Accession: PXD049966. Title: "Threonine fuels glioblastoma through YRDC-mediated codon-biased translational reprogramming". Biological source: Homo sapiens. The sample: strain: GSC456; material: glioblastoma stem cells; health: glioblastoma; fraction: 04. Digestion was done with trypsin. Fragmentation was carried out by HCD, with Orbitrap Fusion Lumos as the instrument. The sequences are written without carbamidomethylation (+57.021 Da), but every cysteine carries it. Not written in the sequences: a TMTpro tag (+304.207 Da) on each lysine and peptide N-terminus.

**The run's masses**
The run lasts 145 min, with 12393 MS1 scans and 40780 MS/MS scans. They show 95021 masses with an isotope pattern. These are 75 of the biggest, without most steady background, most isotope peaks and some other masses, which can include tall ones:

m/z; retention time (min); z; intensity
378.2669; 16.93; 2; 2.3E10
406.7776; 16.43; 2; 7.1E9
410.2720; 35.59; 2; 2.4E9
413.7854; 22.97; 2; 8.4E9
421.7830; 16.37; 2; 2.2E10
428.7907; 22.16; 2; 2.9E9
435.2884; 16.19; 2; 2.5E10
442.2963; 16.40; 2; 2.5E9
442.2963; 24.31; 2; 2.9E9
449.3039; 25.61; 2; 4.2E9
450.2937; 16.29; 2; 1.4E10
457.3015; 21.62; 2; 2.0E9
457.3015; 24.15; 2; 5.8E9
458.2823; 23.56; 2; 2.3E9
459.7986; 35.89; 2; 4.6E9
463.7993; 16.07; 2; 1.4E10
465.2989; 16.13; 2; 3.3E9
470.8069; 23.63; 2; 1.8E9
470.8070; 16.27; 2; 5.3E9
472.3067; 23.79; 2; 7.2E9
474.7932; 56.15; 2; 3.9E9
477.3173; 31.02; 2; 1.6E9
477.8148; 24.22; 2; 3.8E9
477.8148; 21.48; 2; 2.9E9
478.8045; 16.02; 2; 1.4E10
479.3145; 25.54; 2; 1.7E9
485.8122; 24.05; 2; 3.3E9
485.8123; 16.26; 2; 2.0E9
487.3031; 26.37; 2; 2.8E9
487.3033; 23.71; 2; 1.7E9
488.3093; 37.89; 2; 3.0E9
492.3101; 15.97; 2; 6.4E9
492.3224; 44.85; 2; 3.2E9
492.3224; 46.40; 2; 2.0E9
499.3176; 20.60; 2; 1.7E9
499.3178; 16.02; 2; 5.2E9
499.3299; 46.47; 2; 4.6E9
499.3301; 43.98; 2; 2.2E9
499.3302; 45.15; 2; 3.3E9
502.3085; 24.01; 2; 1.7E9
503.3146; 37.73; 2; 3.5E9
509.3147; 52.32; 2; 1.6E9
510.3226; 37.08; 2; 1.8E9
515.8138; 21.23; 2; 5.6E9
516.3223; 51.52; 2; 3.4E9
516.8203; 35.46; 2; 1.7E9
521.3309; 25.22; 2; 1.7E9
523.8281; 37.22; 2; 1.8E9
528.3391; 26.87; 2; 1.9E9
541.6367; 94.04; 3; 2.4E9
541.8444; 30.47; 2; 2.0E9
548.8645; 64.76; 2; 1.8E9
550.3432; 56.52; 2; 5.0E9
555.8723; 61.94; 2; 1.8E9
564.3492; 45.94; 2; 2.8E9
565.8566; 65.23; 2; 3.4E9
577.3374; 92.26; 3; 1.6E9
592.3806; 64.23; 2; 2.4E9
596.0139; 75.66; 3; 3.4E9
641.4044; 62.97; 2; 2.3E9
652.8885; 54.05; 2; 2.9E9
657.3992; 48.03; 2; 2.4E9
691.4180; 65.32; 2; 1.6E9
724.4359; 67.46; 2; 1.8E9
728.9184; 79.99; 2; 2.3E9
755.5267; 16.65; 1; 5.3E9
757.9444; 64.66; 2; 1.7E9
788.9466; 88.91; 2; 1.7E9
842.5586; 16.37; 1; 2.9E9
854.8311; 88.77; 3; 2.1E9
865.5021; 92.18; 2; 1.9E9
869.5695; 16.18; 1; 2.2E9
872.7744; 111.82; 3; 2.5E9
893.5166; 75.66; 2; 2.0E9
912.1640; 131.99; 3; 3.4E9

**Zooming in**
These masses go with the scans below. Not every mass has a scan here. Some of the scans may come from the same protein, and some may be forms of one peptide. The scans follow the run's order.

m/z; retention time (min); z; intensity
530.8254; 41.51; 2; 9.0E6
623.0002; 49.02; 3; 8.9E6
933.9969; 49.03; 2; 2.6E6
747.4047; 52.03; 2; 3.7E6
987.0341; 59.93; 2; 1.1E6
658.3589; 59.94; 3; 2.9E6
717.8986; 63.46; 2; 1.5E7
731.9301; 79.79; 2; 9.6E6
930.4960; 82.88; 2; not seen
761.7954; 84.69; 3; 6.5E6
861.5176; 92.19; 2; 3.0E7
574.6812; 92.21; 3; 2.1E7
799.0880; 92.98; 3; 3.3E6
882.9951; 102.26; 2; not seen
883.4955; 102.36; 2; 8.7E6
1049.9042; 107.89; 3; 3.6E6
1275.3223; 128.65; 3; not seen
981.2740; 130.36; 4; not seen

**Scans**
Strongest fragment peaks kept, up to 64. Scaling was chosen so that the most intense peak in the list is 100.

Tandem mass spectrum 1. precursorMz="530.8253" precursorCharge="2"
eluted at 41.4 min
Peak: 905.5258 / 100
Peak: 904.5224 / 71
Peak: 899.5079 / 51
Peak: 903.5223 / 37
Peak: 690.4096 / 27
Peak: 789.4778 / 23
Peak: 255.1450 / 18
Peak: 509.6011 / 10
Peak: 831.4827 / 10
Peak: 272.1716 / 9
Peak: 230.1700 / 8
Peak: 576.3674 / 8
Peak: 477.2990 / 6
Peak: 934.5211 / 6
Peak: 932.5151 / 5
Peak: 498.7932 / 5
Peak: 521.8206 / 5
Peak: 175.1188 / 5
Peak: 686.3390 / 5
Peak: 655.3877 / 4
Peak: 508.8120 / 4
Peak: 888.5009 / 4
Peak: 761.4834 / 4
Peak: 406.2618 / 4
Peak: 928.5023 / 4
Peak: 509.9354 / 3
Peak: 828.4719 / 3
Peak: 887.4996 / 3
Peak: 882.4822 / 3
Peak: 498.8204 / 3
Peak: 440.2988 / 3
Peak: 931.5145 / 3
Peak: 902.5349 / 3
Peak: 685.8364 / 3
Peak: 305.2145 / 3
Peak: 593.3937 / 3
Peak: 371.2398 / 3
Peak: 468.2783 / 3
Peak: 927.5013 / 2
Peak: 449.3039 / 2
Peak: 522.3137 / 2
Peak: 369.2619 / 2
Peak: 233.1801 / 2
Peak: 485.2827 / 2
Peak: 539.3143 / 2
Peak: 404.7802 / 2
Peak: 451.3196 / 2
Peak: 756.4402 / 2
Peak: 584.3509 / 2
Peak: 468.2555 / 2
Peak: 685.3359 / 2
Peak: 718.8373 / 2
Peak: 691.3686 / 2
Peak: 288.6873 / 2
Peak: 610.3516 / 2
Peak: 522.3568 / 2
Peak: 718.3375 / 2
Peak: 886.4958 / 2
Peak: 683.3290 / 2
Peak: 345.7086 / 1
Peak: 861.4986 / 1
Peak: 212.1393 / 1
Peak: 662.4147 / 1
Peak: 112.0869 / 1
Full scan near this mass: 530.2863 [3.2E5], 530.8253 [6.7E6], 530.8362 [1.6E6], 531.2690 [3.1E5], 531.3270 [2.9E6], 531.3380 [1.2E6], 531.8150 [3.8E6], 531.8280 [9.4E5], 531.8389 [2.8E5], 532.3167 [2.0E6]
Annotation:
ion	m/z
y1	175.1188
y2	272.1716
y3	371.2398
y4	485.2827
y5	584.3509
y6	655.3877
b1	406.2618
b2	477.2990
b3	576.3674
b4	690.4096
b5	789.4778
y2-17	255.1450
y4-17	468.2555
a2	449.3039
a4	662.4147
a5	761.4834
p-18(2+)	521.8206
p-17(2+)	522.3137
immonium R-17	112.0869
cleaved tag	305.2145
First choice: TAVNVPR
Conf.: 99%
Source protein: PDZ and LIM domain protein 5 (PDLIM5, Q96HC4)

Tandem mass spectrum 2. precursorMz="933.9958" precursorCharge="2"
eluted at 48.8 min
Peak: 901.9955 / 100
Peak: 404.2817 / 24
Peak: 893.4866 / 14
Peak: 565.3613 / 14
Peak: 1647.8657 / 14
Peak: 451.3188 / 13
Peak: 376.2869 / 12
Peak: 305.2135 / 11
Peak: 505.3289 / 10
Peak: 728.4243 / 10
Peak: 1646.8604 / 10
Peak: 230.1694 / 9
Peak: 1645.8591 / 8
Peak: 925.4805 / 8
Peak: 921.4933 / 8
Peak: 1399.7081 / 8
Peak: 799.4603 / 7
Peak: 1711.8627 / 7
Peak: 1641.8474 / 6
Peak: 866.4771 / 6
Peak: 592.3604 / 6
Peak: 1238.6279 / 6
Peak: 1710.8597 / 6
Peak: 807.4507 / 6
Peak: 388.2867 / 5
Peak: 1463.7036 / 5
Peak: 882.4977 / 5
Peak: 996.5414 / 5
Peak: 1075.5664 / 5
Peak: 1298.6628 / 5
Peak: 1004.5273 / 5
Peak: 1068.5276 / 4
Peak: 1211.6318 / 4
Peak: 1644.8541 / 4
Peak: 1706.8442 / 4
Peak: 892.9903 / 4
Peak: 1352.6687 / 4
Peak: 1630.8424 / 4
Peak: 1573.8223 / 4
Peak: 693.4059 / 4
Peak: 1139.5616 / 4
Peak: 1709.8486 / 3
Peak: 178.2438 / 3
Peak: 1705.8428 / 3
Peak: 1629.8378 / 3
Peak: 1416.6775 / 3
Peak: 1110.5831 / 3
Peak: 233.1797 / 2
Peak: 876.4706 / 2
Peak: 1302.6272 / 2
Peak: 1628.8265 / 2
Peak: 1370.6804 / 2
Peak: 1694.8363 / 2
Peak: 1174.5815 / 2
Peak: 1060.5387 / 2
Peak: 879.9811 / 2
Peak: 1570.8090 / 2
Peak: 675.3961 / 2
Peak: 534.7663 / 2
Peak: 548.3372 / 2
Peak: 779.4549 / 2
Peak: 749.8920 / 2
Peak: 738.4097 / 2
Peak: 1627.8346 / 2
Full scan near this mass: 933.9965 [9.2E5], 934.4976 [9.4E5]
Annotation:
ion	m/z
y1	451.3188
y2	565.3613
y3	728.4243
y4	799.4603
y6	1060.5387
y7	1174.5815
y10	1463.7036
b1	404.2817
b2	505.3289
b3	592.3604
b4	693.4059
b5	807.4507
b6	921.4933
b7	1068.5276
b8	1139.5616
b9	1302.6272
b10	1416.6775
y2-17	548.3372
y5-64	882.4977
y6-64	996.5414
y7-64	1110.5831
y8-64	1211.6318
y9-64	1298.6628
y10-64	1399.7081
b4-18	675.3961
b7-64	1004.5273
b8-64	1075.5664
b9-64	1238.6279
b10-64	1352.6687
a1	376.2869
a5	779.4549
p-64(2+)	901.9955
p-17(2+)	925.4805
cleaved tag	305.2135
First choice: VTSTNNM(+15.99)AYNK
Conf.: 99%
Source protein: PDZ and LIM domain protein 5 (PDLIM5, Q96HC4)

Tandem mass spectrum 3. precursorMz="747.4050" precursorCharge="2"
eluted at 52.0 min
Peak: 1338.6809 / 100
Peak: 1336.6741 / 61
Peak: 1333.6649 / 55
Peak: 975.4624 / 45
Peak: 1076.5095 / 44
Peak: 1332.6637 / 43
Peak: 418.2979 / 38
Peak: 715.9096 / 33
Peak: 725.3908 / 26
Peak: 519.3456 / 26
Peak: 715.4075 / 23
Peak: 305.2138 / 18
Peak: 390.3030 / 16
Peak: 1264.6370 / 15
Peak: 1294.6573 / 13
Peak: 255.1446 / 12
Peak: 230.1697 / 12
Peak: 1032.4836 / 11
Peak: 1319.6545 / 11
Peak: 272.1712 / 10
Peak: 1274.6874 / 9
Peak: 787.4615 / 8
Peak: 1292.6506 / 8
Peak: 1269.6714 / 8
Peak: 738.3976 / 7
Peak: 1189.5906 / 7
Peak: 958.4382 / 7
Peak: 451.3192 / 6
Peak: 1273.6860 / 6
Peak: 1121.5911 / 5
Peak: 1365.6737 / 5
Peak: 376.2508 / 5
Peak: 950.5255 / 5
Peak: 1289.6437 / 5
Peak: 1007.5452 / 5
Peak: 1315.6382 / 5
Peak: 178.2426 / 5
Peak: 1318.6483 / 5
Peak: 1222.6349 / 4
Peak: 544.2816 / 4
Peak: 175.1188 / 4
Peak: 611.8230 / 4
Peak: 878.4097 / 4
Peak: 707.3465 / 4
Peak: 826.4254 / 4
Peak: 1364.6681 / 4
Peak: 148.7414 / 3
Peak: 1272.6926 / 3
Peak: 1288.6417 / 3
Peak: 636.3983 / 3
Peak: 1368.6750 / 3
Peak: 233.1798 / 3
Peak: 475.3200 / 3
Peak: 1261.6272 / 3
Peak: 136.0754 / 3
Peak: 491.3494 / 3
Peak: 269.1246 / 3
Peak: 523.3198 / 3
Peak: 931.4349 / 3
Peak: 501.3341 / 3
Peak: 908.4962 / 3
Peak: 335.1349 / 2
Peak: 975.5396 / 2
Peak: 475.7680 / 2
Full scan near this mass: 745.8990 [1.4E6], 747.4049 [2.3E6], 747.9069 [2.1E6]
Annotation:
ion	m/z
y1	175.1188
y2	272.1712
y5	544.2816
y6	707.3465
y8	878.4097
y9	975.4624
y10	1076.5095
b1	418.2979
b2	519.3456
b5	787.4615
b6	950.5255
b7	1007.5452
b8	1121.5911
b9	1222.6349
y2-17	255.1446
y9-17	958.4382
b2-18	501.3341
a1	390.3030
a2	491.3494
p-18(2+)	738.3976
int. PGN	269.1246
int. GNY	335.1349
immonium Y	136.0754
cleaved tag	305.2138
First choice: ITPGNYGNTPR
Conf.: 99%
Source protein: Terminal uridylyltransferase 7 (TUT7, Q5VYS8)

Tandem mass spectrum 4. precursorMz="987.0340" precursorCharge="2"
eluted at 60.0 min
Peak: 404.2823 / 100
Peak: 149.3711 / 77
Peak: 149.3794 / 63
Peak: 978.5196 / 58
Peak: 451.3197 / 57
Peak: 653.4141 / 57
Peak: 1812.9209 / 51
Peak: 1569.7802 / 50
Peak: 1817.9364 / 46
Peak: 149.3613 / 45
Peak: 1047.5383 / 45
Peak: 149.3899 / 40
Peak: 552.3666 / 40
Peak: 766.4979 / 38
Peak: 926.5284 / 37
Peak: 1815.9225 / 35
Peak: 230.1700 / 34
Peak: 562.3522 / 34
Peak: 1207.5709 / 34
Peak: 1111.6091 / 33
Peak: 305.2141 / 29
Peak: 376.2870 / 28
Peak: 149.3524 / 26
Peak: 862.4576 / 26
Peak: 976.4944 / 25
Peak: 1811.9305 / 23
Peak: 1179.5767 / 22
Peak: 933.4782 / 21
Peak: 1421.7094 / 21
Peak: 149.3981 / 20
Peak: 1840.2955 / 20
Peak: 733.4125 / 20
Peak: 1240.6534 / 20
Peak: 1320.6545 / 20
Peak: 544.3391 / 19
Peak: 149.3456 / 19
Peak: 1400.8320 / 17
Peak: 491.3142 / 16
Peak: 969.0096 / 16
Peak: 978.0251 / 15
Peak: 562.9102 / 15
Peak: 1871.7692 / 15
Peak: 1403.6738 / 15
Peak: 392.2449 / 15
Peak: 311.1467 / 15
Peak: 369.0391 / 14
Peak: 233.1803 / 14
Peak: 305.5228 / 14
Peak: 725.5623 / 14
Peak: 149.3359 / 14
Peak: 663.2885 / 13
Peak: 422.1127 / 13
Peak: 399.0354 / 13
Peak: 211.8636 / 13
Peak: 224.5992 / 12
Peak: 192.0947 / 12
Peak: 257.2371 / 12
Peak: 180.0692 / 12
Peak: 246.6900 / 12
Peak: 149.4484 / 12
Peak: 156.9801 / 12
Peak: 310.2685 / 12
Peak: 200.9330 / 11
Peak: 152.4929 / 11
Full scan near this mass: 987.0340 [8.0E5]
Annotation:
ion	m/z
y1	451.3197
y2	552.3666
y3	653.4141
y4	766.4979
y5	926.5284
y7	1111.6091
y8	1240.6534
y12	1569.7802
b1	404.2823
b2	491.3142
b3	562.3522
b5	733.4125
b6	862.4576
b7	976.4944
b8	1047.5383
b9	1207.5709
b10	1320.6545
b11	1421.7094
b3-18	544.3391
a1	376.2870
a9	1179.5767
p-18(2+)	978.0251
p-17(2+)	978.5196
cleaved tag	305.2141
First choice: VSAGNENACLTTK
Conf.: 99%
Source protein: Terminal uridylyltransferase 7 (TUT7, Q5VYS8)

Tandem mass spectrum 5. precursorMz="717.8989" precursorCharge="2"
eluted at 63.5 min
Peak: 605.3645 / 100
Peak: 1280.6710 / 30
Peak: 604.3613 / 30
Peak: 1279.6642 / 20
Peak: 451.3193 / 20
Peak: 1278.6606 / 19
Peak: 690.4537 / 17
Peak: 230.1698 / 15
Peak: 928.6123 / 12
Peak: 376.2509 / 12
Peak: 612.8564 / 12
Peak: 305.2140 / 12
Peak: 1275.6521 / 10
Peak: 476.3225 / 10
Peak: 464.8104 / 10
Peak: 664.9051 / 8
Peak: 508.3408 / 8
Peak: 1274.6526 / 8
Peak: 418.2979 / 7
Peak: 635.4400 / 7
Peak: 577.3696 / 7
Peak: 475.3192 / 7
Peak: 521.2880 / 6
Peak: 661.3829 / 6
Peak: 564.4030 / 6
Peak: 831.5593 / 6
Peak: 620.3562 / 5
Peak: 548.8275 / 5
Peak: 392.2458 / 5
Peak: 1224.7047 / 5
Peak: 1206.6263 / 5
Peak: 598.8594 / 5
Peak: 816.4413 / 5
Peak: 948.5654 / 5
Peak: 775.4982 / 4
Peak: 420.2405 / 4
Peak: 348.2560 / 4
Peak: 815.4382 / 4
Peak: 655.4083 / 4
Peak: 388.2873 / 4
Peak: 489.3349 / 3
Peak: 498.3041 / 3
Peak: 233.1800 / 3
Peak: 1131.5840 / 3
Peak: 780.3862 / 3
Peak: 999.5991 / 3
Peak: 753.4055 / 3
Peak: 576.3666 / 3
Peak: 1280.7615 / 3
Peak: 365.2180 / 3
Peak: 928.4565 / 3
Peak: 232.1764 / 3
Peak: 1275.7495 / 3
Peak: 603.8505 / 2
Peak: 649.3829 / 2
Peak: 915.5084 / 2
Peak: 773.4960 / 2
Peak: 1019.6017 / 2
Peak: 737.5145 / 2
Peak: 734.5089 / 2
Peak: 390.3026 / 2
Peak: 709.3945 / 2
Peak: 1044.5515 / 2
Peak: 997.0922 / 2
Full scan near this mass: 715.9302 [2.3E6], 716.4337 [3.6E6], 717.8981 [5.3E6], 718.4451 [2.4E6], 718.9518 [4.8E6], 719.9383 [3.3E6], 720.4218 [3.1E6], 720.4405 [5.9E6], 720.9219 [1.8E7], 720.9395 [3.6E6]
Annotation:
ion	m/z
y1	451.3193
y2	508.3408
y3	655.4083
y4	815.4382
b1	392.2458
b2	521.2880
b3	620.3562
b4	780.3862
cleaved tag	305.2140
First choice: SEVCFGK
Conf.: 90%
Source protein: Guanine nucleotide-binding protein-like 3 (GNL3, Q9BVP2)

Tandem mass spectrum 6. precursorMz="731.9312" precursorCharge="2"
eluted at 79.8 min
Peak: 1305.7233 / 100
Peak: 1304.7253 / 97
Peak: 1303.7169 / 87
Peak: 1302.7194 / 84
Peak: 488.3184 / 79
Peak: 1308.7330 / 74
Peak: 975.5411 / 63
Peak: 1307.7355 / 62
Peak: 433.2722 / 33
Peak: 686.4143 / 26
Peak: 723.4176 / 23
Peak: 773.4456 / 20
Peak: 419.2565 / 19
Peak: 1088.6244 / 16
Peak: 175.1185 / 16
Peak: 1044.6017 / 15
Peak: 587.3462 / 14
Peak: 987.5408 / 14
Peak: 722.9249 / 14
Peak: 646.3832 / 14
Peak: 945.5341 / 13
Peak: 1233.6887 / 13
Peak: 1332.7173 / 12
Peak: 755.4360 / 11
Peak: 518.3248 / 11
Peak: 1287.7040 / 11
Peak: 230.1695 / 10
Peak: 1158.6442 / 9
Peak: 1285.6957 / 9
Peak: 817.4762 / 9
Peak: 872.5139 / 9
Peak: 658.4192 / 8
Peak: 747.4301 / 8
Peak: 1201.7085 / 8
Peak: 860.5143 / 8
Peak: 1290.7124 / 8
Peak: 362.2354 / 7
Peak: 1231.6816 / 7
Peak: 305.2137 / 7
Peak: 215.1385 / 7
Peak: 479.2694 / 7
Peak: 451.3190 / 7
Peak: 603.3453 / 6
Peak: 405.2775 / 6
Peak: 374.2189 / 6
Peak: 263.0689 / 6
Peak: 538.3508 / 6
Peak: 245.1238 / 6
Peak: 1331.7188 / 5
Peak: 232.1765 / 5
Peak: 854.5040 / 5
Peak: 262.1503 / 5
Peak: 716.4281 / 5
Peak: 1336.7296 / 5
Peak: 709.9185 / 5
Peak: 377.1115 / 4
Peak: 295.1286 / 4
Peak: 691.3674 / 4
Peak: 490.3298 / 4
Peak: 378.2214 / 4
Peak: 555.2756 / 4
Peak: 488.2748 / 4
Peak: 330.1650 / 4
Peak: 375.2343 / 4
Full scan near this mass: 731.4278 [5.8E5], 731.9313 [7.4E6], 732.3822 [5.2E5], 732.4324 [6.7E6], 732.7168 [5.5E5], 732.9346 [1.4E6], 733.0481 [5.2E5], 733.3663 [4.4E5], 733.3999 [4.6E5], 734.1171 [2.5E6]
Annotation:
ion	m/z
y1	175.1185
y2	262.1503
y3	375.2343
y4	488.3184
y5	603.3453
y6	716.4281
y7	817.4762
y8	945.5341
y9	1044.6017
b1	419.2565
b2	518.3248
b3	646.3832
b4	747.4301
b5	860.5143
b6	975.5411
b7	1088.6244
b8	1201.7085
y2-17	245.1238
a2	490.3298
p-18(2+)	722.9249
p-17(2+)	723.4176
int. TLD	330.1650
cleaved tag	305.2137
First choice: NVQTLDIISR
Conf.: 99%
Source protein: Amidophosphoribosyltransferase (PPAT, Q06203)

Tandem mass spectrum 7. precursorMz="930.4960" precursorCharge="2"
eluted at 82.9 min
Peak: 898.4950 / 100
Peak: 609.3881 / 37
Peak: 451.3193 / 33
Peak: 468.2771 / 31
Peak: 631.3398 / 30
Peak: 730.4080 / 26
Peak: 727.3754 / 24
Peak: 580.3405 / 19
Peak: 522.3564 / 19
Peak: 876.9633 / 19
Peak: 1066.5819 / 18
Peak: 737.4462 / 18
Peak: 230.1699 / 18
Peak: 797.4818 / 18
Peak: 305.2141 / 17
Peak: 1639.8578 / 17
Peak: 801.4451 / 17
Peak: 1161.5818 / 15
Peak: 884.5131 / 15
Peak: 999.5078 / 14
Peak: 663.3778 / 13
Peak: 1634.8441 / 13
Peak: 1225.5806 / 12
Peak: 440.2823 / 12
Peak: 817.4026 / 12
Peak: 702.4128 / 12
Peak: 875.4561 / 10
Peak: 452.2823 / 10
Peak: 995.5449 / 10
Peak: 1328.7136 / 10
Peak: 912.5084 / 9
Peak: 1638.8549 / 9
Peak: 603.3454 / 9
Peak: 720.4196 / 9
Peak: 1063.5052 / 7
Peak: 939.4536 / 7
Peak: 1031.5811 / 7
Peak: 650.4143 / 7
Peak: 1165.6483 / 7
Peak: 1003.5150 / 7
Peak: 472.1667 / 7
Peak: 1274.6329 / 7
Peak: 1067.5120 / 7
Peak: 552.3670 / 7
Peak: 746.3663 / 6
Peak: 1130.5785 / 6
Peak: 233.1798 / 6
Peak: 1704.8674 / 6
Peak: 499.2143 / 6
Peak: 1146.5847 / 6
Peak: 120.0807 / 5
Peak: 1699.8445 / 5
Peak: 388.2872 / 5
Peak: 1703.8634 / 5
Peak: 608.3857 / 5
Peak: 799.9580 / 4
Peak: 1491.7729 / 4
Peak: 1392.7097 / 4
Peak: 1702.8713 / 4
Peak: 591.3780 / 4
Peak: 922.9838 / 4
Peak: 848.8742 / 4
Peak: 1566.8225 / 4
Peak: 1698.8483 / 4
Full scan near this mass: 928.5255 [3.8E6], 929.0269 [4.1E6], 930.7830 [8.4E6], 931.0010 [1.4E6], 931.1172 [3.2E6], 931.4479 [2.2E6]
Annotation:
ion	m/z
y1	451.3193
y2	522.3564
y3	650.4143
y4	797.4818
y5	912.5084
y7	1130.5785
y9	1392.7097
b1	468.2771
b2	631.3398
b3	730.4080
b4	801.4451
b6	1063.5052
y6-64	995.5449
y7-64	1066.5819
y8-64	1165.6483
y9-64	1328.7136
b6-64	999.5078
b8-64	1274.6329
a1	440.2823
a2	603.3454
a3	702.4128
p-64(2+)	898.4950
immonium F	120.0807
cleaved tag	305.2141
First choice: YYVAM(+15.99)DFQAK
Conf.: 99%
Source protein: Endoplasmic reticulum aminopeptidase 2 (ERAP2, Q6P179)

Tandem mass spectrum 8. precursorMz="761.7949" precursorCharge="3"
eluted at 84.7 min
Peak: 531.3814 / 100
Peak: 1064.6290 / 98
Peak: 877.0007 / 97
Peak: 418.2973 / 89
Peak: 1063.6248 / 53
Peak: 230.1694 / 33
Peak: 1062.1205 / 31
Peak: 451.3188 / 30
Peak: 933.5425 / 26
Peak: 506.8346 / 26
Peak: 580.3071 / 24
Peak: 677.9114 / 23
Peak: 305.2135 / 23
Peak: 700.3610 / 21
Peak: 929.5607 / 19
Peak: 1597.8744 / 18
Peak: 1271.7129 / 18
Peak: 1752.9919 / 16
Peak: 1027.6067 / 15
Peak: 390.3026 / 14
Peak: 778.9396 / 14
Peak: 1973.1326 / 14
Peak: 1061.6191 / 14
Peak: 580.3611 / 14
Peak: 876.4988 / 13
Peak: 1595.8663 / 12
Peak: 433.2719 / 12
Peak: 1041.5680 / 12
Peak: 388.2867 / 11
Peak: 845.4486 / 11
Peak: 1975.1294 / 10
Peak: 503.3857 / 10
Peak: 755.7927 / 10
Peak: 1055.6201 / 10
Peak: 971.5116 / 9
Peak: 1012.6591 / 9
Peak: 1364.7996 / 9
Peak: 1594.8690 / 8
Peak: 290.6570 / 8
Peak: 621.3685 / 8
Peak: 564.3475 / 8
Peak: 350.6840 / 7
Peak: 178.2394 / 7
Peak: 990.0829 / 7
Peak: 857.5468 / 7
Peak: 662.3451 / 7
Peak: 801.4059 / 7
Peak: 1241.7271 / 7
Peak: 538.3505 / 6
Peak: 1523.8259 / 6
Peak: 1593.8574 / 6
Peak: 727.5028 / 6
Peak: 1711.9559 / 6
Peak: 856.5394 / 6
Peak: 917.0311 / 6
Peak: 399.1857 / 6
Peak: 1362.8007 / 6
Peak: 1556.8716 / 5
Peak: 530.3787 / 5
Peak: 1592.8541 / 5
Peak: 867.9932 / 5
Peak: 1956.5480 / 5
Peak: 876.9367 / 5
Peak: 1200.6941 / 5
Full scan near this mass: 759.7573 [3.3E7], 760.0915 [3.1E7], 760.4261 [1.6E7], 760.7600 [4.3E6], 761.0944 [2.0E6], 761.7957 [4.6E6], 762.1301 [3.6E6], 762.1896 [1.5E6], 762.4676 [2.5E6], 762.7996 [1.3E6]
Annotation:
ion	m/z
y1	451.3188
y2	580.3611
y3	1012.6591
y3(2+)	506.8346
y4(2+)	564.3475
y5	1241.7271
y5(2+)	621.3685
y6(2+)	677.9114
y8	1556.8716
y8(2+)	778.9396
y10	1752.9919
y10(2+)	877.0007
y11(2+)	933.5425
b1	418.2973
b2	531.3814
b4	727.5028
b6	929.5607
b9	1271.7129
b11(2+)	917.0311
y10-18(2+)	867.9932
a1	390.3026
a2	503.3857
p-18(3+)	755.7927
int. PVSD	399.1857
cleaved tag	305.2135
First choice: LIPVSDINDKEK
Conf.: 99%
Source protein: Amidophosphoribosyltransferase (PPAT, Q06203)

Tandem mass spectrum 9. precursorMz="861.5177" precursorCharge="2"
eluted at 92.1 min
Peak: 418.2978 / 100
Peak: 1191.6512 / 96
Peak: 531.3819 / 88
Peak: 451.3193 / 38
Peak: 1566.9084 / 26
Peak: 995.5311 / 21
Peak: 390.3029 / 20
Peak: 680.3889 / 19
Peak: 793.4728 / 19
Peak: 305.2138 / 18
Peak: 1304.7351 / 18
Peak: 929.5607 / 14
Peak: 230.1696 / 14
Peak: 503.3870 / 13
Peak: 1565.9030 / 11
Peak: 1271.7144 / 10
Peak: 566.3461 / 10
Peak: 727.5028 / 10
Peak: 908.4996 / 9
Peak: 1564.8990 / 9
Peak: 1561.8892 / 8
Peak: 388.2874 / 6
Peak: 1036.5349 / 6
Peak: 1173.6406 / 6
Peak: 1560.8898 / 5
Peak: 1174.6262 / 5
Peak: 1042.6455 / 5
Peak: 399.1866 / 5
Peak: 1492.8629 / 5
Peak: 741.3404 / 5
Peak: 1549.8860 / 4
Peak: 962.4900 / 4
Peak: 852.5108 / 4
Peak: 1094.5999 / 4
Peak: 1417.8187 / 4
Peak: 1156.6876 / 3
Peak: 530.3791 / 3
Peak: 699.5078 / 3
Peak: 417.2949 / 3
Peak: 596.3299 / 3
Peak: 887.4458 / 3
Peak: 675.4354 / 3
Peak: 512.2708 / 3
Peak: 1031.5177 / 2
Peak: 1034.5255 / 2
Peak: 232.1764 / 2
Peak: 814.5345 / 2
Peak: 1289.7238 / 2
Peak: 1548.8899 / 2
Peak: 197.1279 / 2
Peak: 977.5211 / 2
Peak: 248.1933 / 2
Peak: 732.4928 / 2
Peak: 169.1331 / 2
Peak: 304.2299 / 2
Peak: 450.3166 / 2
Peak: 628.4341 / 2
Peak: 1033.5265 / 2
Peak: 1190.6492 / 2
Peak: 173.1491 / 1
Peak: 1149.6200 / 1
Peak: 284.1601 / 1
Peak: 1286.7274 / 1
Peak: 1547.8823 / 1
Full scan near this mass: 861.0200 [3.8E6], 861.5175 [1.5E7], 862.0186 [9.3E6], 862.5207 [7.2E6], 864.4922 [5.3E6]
Relative to scan 8, the neutral mass is about 561.34 Da lighter. Shared peaks include that scan's b1, b2, b4, b6, b9 and y1. Moved by the same mass, divided by the ion's charge: scan 8's y5 to 680.3889 (y3 here), y8 to 995.5311 (y6 here), y10 to 1191.6512 (y8 here), y10(2+) to 596.3299 (y8(2+) here).
Annotation:
ion	m/z
y1	451.3193
y2	566.3461
y3	680.3889
y4	793.4728
y5	908.4996
y6	995.5311
y7	1094.5999
y8	1191.6512
y8(2+)	596.3299
y9	1304.7351
b1	418.2978
b2	531.3819
b3	628.4341
b4	727.5028
b5	814.5345
b6	929.5607
b7	1042.6455
b8	1156.6876
b9	1271.7144
y6-18	977.5211
y8-18	1173.6406
y8-17	1174.6262
y9-18	1286.7274
a1	390.3029
a2	503.3870
a4	699.5078
p-18(2+)	852.5108
int. PV-28	169.1331
int. PV	197.1279
int. PVS	284.1601
int. PVSD	399.1866
int. PVSDI	512.2708
cleaved tag	305.2138
First choice: LIPVSDINDK
Conf.: 99%
Source protein: Amidophosphoribosyltransferase (PPAT, Q06203)

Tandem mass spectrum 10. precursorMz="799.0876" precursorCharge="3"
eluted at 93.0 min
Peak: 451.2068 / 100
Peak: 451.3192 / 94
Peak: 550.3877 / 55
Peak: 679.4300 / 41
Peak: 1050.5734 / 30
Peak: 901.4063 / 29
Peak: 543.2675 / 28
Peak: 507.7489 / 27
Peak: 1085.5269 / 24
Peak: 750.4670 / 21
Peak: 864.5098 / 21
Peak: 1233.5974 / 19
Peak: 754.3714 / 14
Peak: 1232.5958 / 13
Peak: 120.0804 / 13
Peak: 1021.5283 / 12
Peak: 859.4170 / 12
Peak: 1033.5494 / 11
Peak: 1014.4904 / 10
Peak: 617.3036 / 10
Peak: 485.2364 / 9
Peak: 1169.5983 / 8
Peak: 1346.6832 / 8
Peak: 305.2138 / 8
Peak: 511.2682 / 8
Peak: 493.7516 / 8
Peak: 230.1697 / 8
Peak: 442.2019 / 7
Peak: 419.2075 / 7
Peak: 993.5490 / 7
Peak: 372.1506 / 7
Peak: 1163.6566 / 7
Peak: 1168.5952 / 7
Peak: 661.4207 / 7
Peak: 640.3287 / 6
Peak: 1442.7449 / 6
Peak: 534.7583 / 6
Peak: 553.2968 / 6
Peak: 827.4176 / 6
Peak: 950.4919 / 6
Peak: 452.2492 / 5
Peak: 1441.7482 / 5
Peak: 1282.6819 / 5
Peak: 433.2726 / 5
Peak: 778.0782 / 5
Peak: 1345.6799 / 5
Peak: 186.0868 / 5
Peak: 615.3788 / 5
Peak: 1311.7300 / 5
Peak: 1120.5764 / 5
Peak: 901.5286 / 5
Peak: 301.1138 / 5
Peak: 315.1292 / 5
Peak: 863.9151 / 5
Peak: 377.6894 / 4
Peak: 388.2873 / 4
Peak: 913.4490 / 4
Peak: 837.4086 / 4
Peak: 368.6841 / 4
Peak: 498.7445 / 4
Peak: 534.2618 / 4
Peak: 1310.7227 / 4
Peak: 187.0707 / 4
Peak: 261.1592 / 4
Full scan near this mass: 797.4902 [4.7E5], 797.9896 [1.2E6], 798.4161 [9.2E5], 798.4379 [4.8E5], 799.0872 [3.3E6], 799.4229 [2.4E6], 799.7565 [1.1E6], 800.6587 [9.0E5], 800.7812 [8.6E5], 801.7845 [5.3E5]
Annotation:
ion	m/z
y1	451.3192
y2	550.3877
y3	679.4300
y4	750.4670
y5	864.5098
y6	993.5490
y7	1050.5734
y8	1163.6566
y9	1310.7227
b1	452.2492
b2	553.2968
b3	640.3287
b4	754.3714
b5	901.4063
b6	1014.4904
b7	1085.5269
b8	1232.5958
b9	1345.6799
y3-18	661.4207
y7-17	1033.5494
b5-64	837.4086
b6-64	950.4919
b7-64	1021.5283
b8-64	1168.5952
int. NA	186.0868
int. GE	187.0707
int. FL	261.1592
int. GEN	301.1138
int. ENA	315.1292
int. GENA	372.1506
immonium F	120.0804
cleaved tag	305.2138
b8-64 M+1	1169.5983
b8 M+1	1233.5974
y9 M+1	1311.7300
b9 M+1	1346.6832
First choice: M(+15.99)TSNM(+15.99)LAFLGENAEVK
Conf.: 99%
Source protein: Endoplasmic reticulum aminopeptidase 2 (ERAP2, Q6P179)

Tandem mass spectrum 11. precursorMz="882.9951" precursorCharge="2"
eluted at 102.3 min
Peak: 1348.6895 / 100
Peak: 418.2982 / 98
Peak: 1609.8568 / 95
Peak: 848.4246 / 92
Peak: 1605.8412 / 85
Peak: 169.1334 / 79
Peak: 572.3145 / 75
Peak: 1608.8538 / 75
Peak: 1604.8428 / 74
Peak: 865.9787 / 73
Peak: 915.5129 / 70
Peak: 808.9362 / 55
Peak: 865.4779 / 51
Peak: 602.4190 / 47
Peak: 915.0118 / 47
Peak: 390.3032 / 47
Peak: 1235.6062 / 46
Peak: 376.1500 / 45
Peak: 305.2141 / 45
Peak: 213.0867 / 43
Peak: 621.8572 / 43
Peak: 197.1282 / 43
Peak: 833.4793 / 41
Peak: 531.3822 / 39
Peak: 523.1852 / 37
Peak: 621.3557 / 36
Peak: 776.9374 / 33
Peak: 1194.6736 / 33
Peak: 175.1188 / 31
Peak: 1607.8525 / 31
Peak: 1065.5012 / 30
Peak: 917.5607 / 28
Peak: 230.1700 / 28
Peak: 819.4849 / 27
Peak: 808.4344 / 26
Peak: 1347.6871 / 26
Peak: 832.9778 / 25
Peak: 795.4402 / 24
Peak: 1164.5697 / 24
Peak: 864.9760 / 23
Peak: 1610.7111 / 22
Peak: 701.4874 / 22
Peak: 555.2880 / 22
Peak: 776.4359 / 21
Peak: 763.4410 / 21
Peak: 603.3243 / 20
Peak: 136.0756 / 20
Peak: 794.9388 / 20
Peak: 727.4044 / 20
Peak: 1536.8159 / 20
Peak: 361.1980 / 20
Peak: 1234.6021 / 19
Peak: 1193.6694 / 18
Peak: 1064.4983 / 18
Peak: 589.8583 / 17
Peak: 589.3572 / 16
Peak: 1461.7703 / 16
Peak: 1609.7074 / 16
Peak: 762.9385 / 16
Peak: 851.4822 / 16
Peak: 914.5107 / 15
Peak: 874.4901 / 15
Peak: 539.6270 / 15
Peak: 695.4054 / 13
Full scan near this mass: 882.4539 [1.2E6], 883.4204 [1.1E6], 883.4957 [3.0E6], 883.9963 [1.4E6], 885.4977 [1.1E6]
Annotation:
ion	m/z
y1	175.1188
y5	572.3145
y7	848.4246
y9	1064.4983
y11	1234.6021
y12	1347.6871
b1	418.2982
b2	531.3822
b3	602.4190
b4	701.4874
b6	917.5607
b8	1193.6694
y5-17	555.2880
a1	390.3032
cleaved tag	305.2141
First choice: ILAVTDFEPTQAR
Conf.: 99%
Source protein: Endoplasmic reticulum aminopeptidase 2 (ERAP2, Q6P179)

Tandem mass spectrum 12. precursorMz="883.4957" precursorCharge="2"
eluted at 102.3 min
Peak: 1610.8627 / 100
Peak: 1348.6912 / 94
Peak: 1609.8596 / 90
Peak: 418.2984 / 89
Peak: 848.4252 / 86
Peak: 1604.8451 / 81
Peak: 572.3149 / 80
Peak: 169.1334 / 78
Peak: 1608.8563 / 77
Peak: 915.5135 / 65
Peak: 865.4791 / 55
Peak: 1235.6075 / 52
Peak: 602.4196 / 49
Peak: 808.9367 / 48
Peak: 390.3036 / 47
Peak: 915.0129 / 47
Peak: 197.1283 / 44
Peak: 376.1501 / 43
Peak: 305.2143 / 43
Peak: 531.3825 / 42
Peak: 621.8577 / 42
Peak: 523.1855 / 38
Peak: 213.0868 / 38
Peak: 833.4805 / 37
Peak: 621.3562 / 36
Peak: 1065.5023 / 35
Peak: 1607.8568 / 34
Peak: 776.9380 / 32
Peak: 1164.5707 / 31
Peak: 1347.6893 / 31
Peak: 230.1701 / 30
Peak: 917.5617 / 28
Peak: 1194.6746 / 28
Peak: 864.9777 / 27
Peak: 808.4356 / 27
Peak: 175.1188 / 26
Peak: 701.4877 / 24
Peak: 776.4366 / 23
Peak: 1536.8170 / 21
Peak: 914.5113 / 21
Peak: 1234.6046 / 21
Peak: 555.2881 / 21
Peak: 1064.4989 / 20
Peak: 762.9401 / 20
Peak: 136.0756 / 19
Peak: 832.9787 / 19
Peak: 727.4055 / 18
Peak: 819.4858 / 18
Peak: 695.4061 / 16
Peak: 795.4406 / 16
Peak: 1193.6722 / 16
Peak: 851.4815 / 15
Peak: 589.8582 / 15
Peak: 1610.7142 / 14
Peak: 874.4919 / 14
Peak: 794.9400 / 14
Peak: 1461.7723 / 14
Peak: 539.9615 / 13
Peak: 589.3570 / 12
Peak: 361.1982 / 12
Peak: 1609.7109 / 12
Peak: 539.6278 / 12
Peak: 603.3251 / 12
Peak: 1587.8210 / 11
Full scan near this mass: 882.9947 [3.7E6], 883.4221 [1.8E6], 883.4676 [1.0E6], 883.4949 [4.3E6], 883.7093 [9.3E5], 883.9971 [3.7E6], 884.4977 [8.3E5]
Annotation:
ion	m/z
y1	175.1188
y5	572.3149
y7	848.4252
y9	1064.4989
y11	1234.6046
y12	1347.6893
b1	418.2984
b2	531.3825
b3	602.4196
b4	701.4877
b6	917.5617
b8	1193.6722
y5-17	555.2881
a1	390.3036
cleaved tag	305.2143
y9 M+1	1065.5023
b8 M+1	1194.6746
y11 M+1	1235.6075
y12 M+1	1348.6912
First choice: ILAVTDFEPTQAR selected as M+1
Conf.: 99%
Source protein: Endoplasmic reticulum aminopeptidase 2 (ERAP2, Q6P179)

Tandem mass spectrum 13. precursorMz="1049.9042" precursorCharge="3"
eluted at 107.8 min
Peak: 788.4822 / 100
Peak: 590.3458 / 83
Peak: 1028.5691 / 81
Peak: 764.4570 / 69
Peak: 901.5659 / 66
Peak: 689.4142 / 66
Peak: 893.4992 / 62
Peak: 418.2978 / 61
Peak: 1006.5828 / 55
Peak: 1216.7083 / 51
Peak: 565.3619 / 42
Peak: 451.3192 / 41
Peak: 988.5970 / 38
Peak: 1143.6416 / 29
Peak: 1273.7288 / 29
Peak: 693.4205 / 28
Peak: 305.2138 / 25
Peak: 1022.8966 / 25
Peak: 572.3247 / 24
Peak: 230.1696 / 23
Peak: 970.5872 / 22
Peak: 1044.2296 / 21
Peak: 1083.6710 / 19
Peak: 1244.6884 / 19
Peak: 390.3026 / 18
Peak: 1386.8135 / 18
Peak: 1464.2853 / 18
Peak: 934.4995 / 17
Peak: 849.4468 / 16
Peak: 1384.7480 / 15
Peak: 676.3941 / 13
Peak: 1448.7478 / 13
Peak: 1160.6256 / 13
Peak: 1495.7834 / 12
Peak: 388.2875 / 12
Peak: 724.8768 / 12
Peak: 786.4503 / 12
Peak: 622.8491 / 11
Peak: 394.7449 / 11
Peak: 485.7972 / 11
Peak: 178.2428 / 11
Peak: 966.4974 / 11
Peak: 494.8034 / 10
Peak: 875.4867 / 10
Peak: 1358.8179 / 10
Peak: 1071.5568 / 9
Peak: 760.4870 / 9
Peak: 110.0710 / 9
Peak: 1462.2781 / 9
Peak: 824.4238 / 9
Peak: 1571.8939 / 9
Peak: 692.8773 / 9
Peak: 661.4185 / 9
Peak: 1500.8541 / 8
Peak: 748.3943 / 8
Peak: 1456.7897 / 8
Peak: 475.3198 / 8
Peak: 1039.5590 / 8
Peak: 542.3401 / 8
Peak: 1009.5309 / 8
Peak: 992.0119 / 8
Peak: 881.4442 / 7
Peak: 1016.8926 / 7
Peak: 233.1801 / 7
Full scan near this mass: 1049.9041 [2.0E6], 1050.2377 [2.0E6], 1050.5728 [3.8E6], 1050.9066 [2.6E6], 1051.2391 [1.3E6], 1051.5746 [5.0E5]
Annotation:
ion	m/z
y1	451.3192
y2	565.3619
y3	693.4205
y4	764.4570
y5	893.4992
y6	1006.5828
y7	1143.6416
y7(2+)	572.3247
y8	1244.6884
y8(2+)	622.8491
y10	1448.7478
y10(2+)	724.8768
y12(2+)	824.4238
y13(2+)	881.4442
y15(2+)	966.4974
b1	418.2978
b2	475.3198
b3	590.3458
b4	689.4142
b5	788.4822
b6	901.5659
b7	988.5970
b9	1216.7083
b10	1273.7288
b11	1386.8135
b12	1500.8541
b13	1571.8939
b18(2+)	1071.5568
y3-17	676.3941
y5-18	875.4867
y10-64	1384.7480
y10-64(2+)	692.8773
y13-64(2+)	849.4468
y15-64(2+)	934.4995
b7-18	970.5872
b8-18	1083.6710
a1	390.3026
a4	661.4185
a5	760.4870
a11	1358.8179
p-64(3+)	1028.5691
p-17(3+)	1044.2296
immonium H	110.0710
cleaved tag	305.2138
First choice: IGDVVLSIDGINAQGM(+15.99)THLEAQNK
Conf.: 99%
Source protein: PDZ and LIM domain protein 5 (PDLIM5, Q96HC4)

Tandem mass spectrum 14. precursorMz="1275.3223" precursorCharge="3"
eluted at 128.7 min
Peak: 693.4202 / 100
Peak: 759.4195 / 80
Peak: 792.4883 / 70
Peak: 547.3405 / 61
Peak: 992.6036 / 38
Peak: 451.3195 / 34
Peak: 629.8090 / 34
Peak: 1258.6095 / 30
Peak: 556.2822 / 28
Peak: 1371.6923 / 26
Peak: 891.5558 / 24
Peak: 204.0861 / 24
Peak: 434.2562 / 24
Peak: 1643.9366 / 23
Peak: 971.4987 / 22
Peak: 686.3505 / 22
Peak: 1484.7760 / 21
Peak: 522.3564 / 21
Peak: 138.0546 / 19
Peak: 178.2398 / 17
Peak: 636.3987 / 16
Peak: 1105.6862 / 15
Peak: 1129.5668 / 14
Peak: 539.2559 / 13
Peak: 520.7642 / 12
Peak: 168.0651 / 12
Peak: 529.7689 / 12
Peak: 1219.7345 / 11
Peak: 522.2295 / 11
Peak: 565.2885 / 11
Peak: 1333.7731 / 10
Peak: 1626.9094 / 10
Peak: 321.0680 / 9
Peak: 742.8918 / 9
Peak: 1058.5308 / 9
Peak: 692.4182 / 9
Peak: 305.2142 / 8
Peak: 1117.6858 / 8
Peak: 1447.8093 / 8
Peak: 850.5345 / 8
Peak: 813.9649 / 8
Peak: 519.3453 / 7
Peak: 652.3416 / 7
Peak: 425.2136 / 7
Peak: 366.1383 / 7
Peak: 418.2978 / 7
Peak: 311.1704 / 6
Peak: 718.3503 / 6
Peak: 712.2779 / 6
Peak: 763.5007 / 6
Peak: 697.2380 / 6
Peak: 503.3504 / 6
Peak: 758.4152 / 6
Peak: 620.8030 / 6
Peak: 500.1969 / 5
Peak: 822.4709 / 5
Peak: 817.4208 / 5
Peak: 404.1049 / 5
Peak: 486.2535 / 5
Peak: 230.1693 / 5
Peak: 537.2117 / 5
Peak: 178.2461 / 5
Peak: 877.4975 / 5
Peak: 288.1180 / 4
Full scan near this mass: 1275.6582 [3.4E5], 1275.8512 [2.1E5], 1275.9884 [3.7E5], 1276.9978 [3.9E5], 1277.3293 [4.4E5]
Annotation:
ion	m/z
y1	451.3195
y2	522.3564
y3	636.3987
y4	693.4202
y5	792.4883
y6	891.5558
y7	992.6036
y8	1105.6862
y9	1219.7345
y10	1333.7731
y11	1447.8093
y13	1643.9366
y13(2+)	822.4709
b1	434.2562
b2	547.3405
b4	759.4195
b6	971.4987
b7	1058.5308
b8	1129.5668
b9	1258.6095
b10	1371.6923
b11	1484.7760
y13-17	1626.9094
y13-17(2+)	813.9649
y14-18(2+)	877.4975
a2	519.3453
int. SAE	288.1180
int. PVN	311.1704
int. CC	321.0680
int. PVNN	425.2136
int. PDSAE	500.1969
int. CTFQ	537.2117
int. PVNNN	539.2559
int. PVNNNL	652.3416
cleaved tag	305.2142
First choice: EIPDPDSAELLCCTFQPVNNNLTVVGNAK
Conf.: 99%
Source protein: WD repeat-containing protein 13 (WDR13, Q9H1Z4)

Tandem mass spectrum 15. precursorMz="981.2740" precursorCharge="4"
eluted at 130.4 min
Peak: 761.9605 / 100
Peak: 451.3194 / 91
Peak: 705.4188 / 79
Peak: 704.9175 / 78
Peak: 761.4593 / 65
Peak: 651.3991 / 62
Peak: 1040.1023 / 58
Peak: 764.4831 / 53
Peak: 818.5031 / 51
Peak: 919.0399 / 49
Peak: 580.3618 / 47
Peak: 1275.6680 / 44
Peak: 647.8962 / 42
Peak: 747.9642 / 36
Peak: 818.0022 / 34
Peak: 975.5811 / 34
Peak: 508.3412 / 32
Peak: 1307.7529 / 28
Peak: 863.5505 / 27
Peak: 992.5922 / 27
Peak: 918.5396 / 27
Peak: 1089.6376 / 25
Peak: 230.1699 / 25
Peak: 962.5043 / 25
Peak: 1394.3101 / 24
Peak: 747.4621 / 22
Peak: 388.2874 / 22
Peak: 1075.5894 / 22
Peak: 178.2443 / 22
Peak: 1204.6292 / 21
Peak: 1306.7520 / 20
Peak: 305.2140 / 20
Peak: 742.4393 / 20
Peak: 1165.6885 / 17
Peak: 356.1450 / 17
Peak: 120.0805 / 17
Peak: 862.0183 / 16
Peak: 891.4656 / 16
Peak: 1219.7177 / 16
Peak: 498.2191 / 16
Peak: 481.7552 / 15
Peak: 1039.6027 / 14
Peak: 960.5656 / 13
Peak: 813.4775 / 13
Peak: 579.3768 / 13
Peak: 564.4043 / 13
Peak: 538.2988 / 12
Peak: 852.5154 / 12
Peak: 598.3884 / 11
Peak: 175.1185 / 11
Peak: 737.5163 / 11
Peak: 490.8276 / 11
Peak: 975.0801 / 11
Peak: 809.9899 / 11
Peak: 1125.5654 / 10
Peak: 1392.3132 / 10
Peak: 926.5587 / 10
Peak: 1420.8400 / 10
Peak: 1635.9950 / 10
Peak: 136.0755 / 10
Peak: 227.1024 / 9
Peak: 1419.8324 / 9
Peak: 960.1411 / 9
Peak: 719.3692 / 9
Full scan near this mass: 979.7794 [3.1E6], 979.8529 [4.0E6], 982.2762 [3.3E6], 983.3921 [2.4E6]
Annotation:
ion	m/z
y1	451.3194
y2	508.3412
y3	579.3768
y4	742.4393
y5	813.4775
y6	926.5587
y9	1165.6885
b5	891.4656
b6	962.5043
b7	1075.5894
b8	1204.6292
b9	1275.6680
immonium Y	136.0755
cleaved tag	305.2140
First choice: CGQQLAIEAPVDADLVSTVPESATPAALAYAGK
Conf.: 90%
Source protein: Amidophosphoribosyltransferase (PPAT, Q06203)

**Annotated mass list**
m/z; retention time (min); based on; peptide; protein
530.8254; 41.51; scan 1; TAVNVPR; PDLIM5
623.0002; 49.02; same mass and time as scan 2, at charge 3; VTSTNNM(+15.99)AYNK; PDLIM5
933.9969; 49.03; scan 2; VTSTNNM(+15.99)AYNK; PDLIM5
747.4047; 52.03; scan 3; ITPGNYGNTPR; TUT7
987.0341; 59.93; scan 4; VSAGNENACLTTK; TUT7
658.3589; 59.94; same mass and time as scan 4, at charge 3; VSAGNENACLTTK; TUT7
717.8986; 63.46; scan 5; SEVCFGK; GNL3
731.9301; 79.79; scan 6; NVQTLDIISR; PPAT
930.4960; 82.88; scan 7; YYVAM(+15.99)DFQAK; ERAP2
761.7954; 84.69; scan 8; LIPVSDINDKEK; PPAT
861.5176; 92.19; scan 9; LIPVSDINDK; PPAT
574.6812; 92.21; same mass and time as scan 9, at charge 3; LIPVSDINDK; PPAT
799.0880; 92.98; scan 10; M(+15.99)TSNM(+15.99)LAFLGENAEVK; ERAP2
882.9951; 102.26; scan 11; ILAVTDFEPTQAR; ERAP2
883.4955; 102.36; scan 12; ILAVTDFEPTQAR selected as M+1; ERAP2
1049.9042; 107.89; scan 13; IGDVVLSIDGINAQGM(+15.99)THLEAQNK; PDLIM5
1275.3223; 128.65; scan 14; EIPDPDSAELLCCTFQPVNNNLTVVGNAK; WDR13
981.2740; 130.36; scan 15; CGQQLAIEAPVDADLVSTVPESATPAALAYAGK; PPAT

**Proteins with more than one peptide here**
- Scans 1, 2 and 13: 3 peptides of PDZ and LIM domain protein 5 (PDLIM5, Q96HC4). These scans cover residues 46-69, 117-127 and 199-205 of its 596 residues.
- Scans 3 and 4: 2 peptides of Terminal uridylyltransferase 7 (TUT7, Q5VYS8). These scans cover residues 56-66 and 409-421 of its 1495 residues.
- Scans 6, 8, 9 and 15: 4 peptides of Amidophosphoribosyltransferase (PPAT, Q06203). These scans cover residues 211-222, 262-271 and 306-338 of its 517 residues.
- Scans 7, 10, 11 and 12: 3 peptides of Endoplasmic reticulum aminopeptidase 2 (ERAP2, Q6P179). These scans cover residues 162-171, 193-205 and 520-535 of its 960 residues.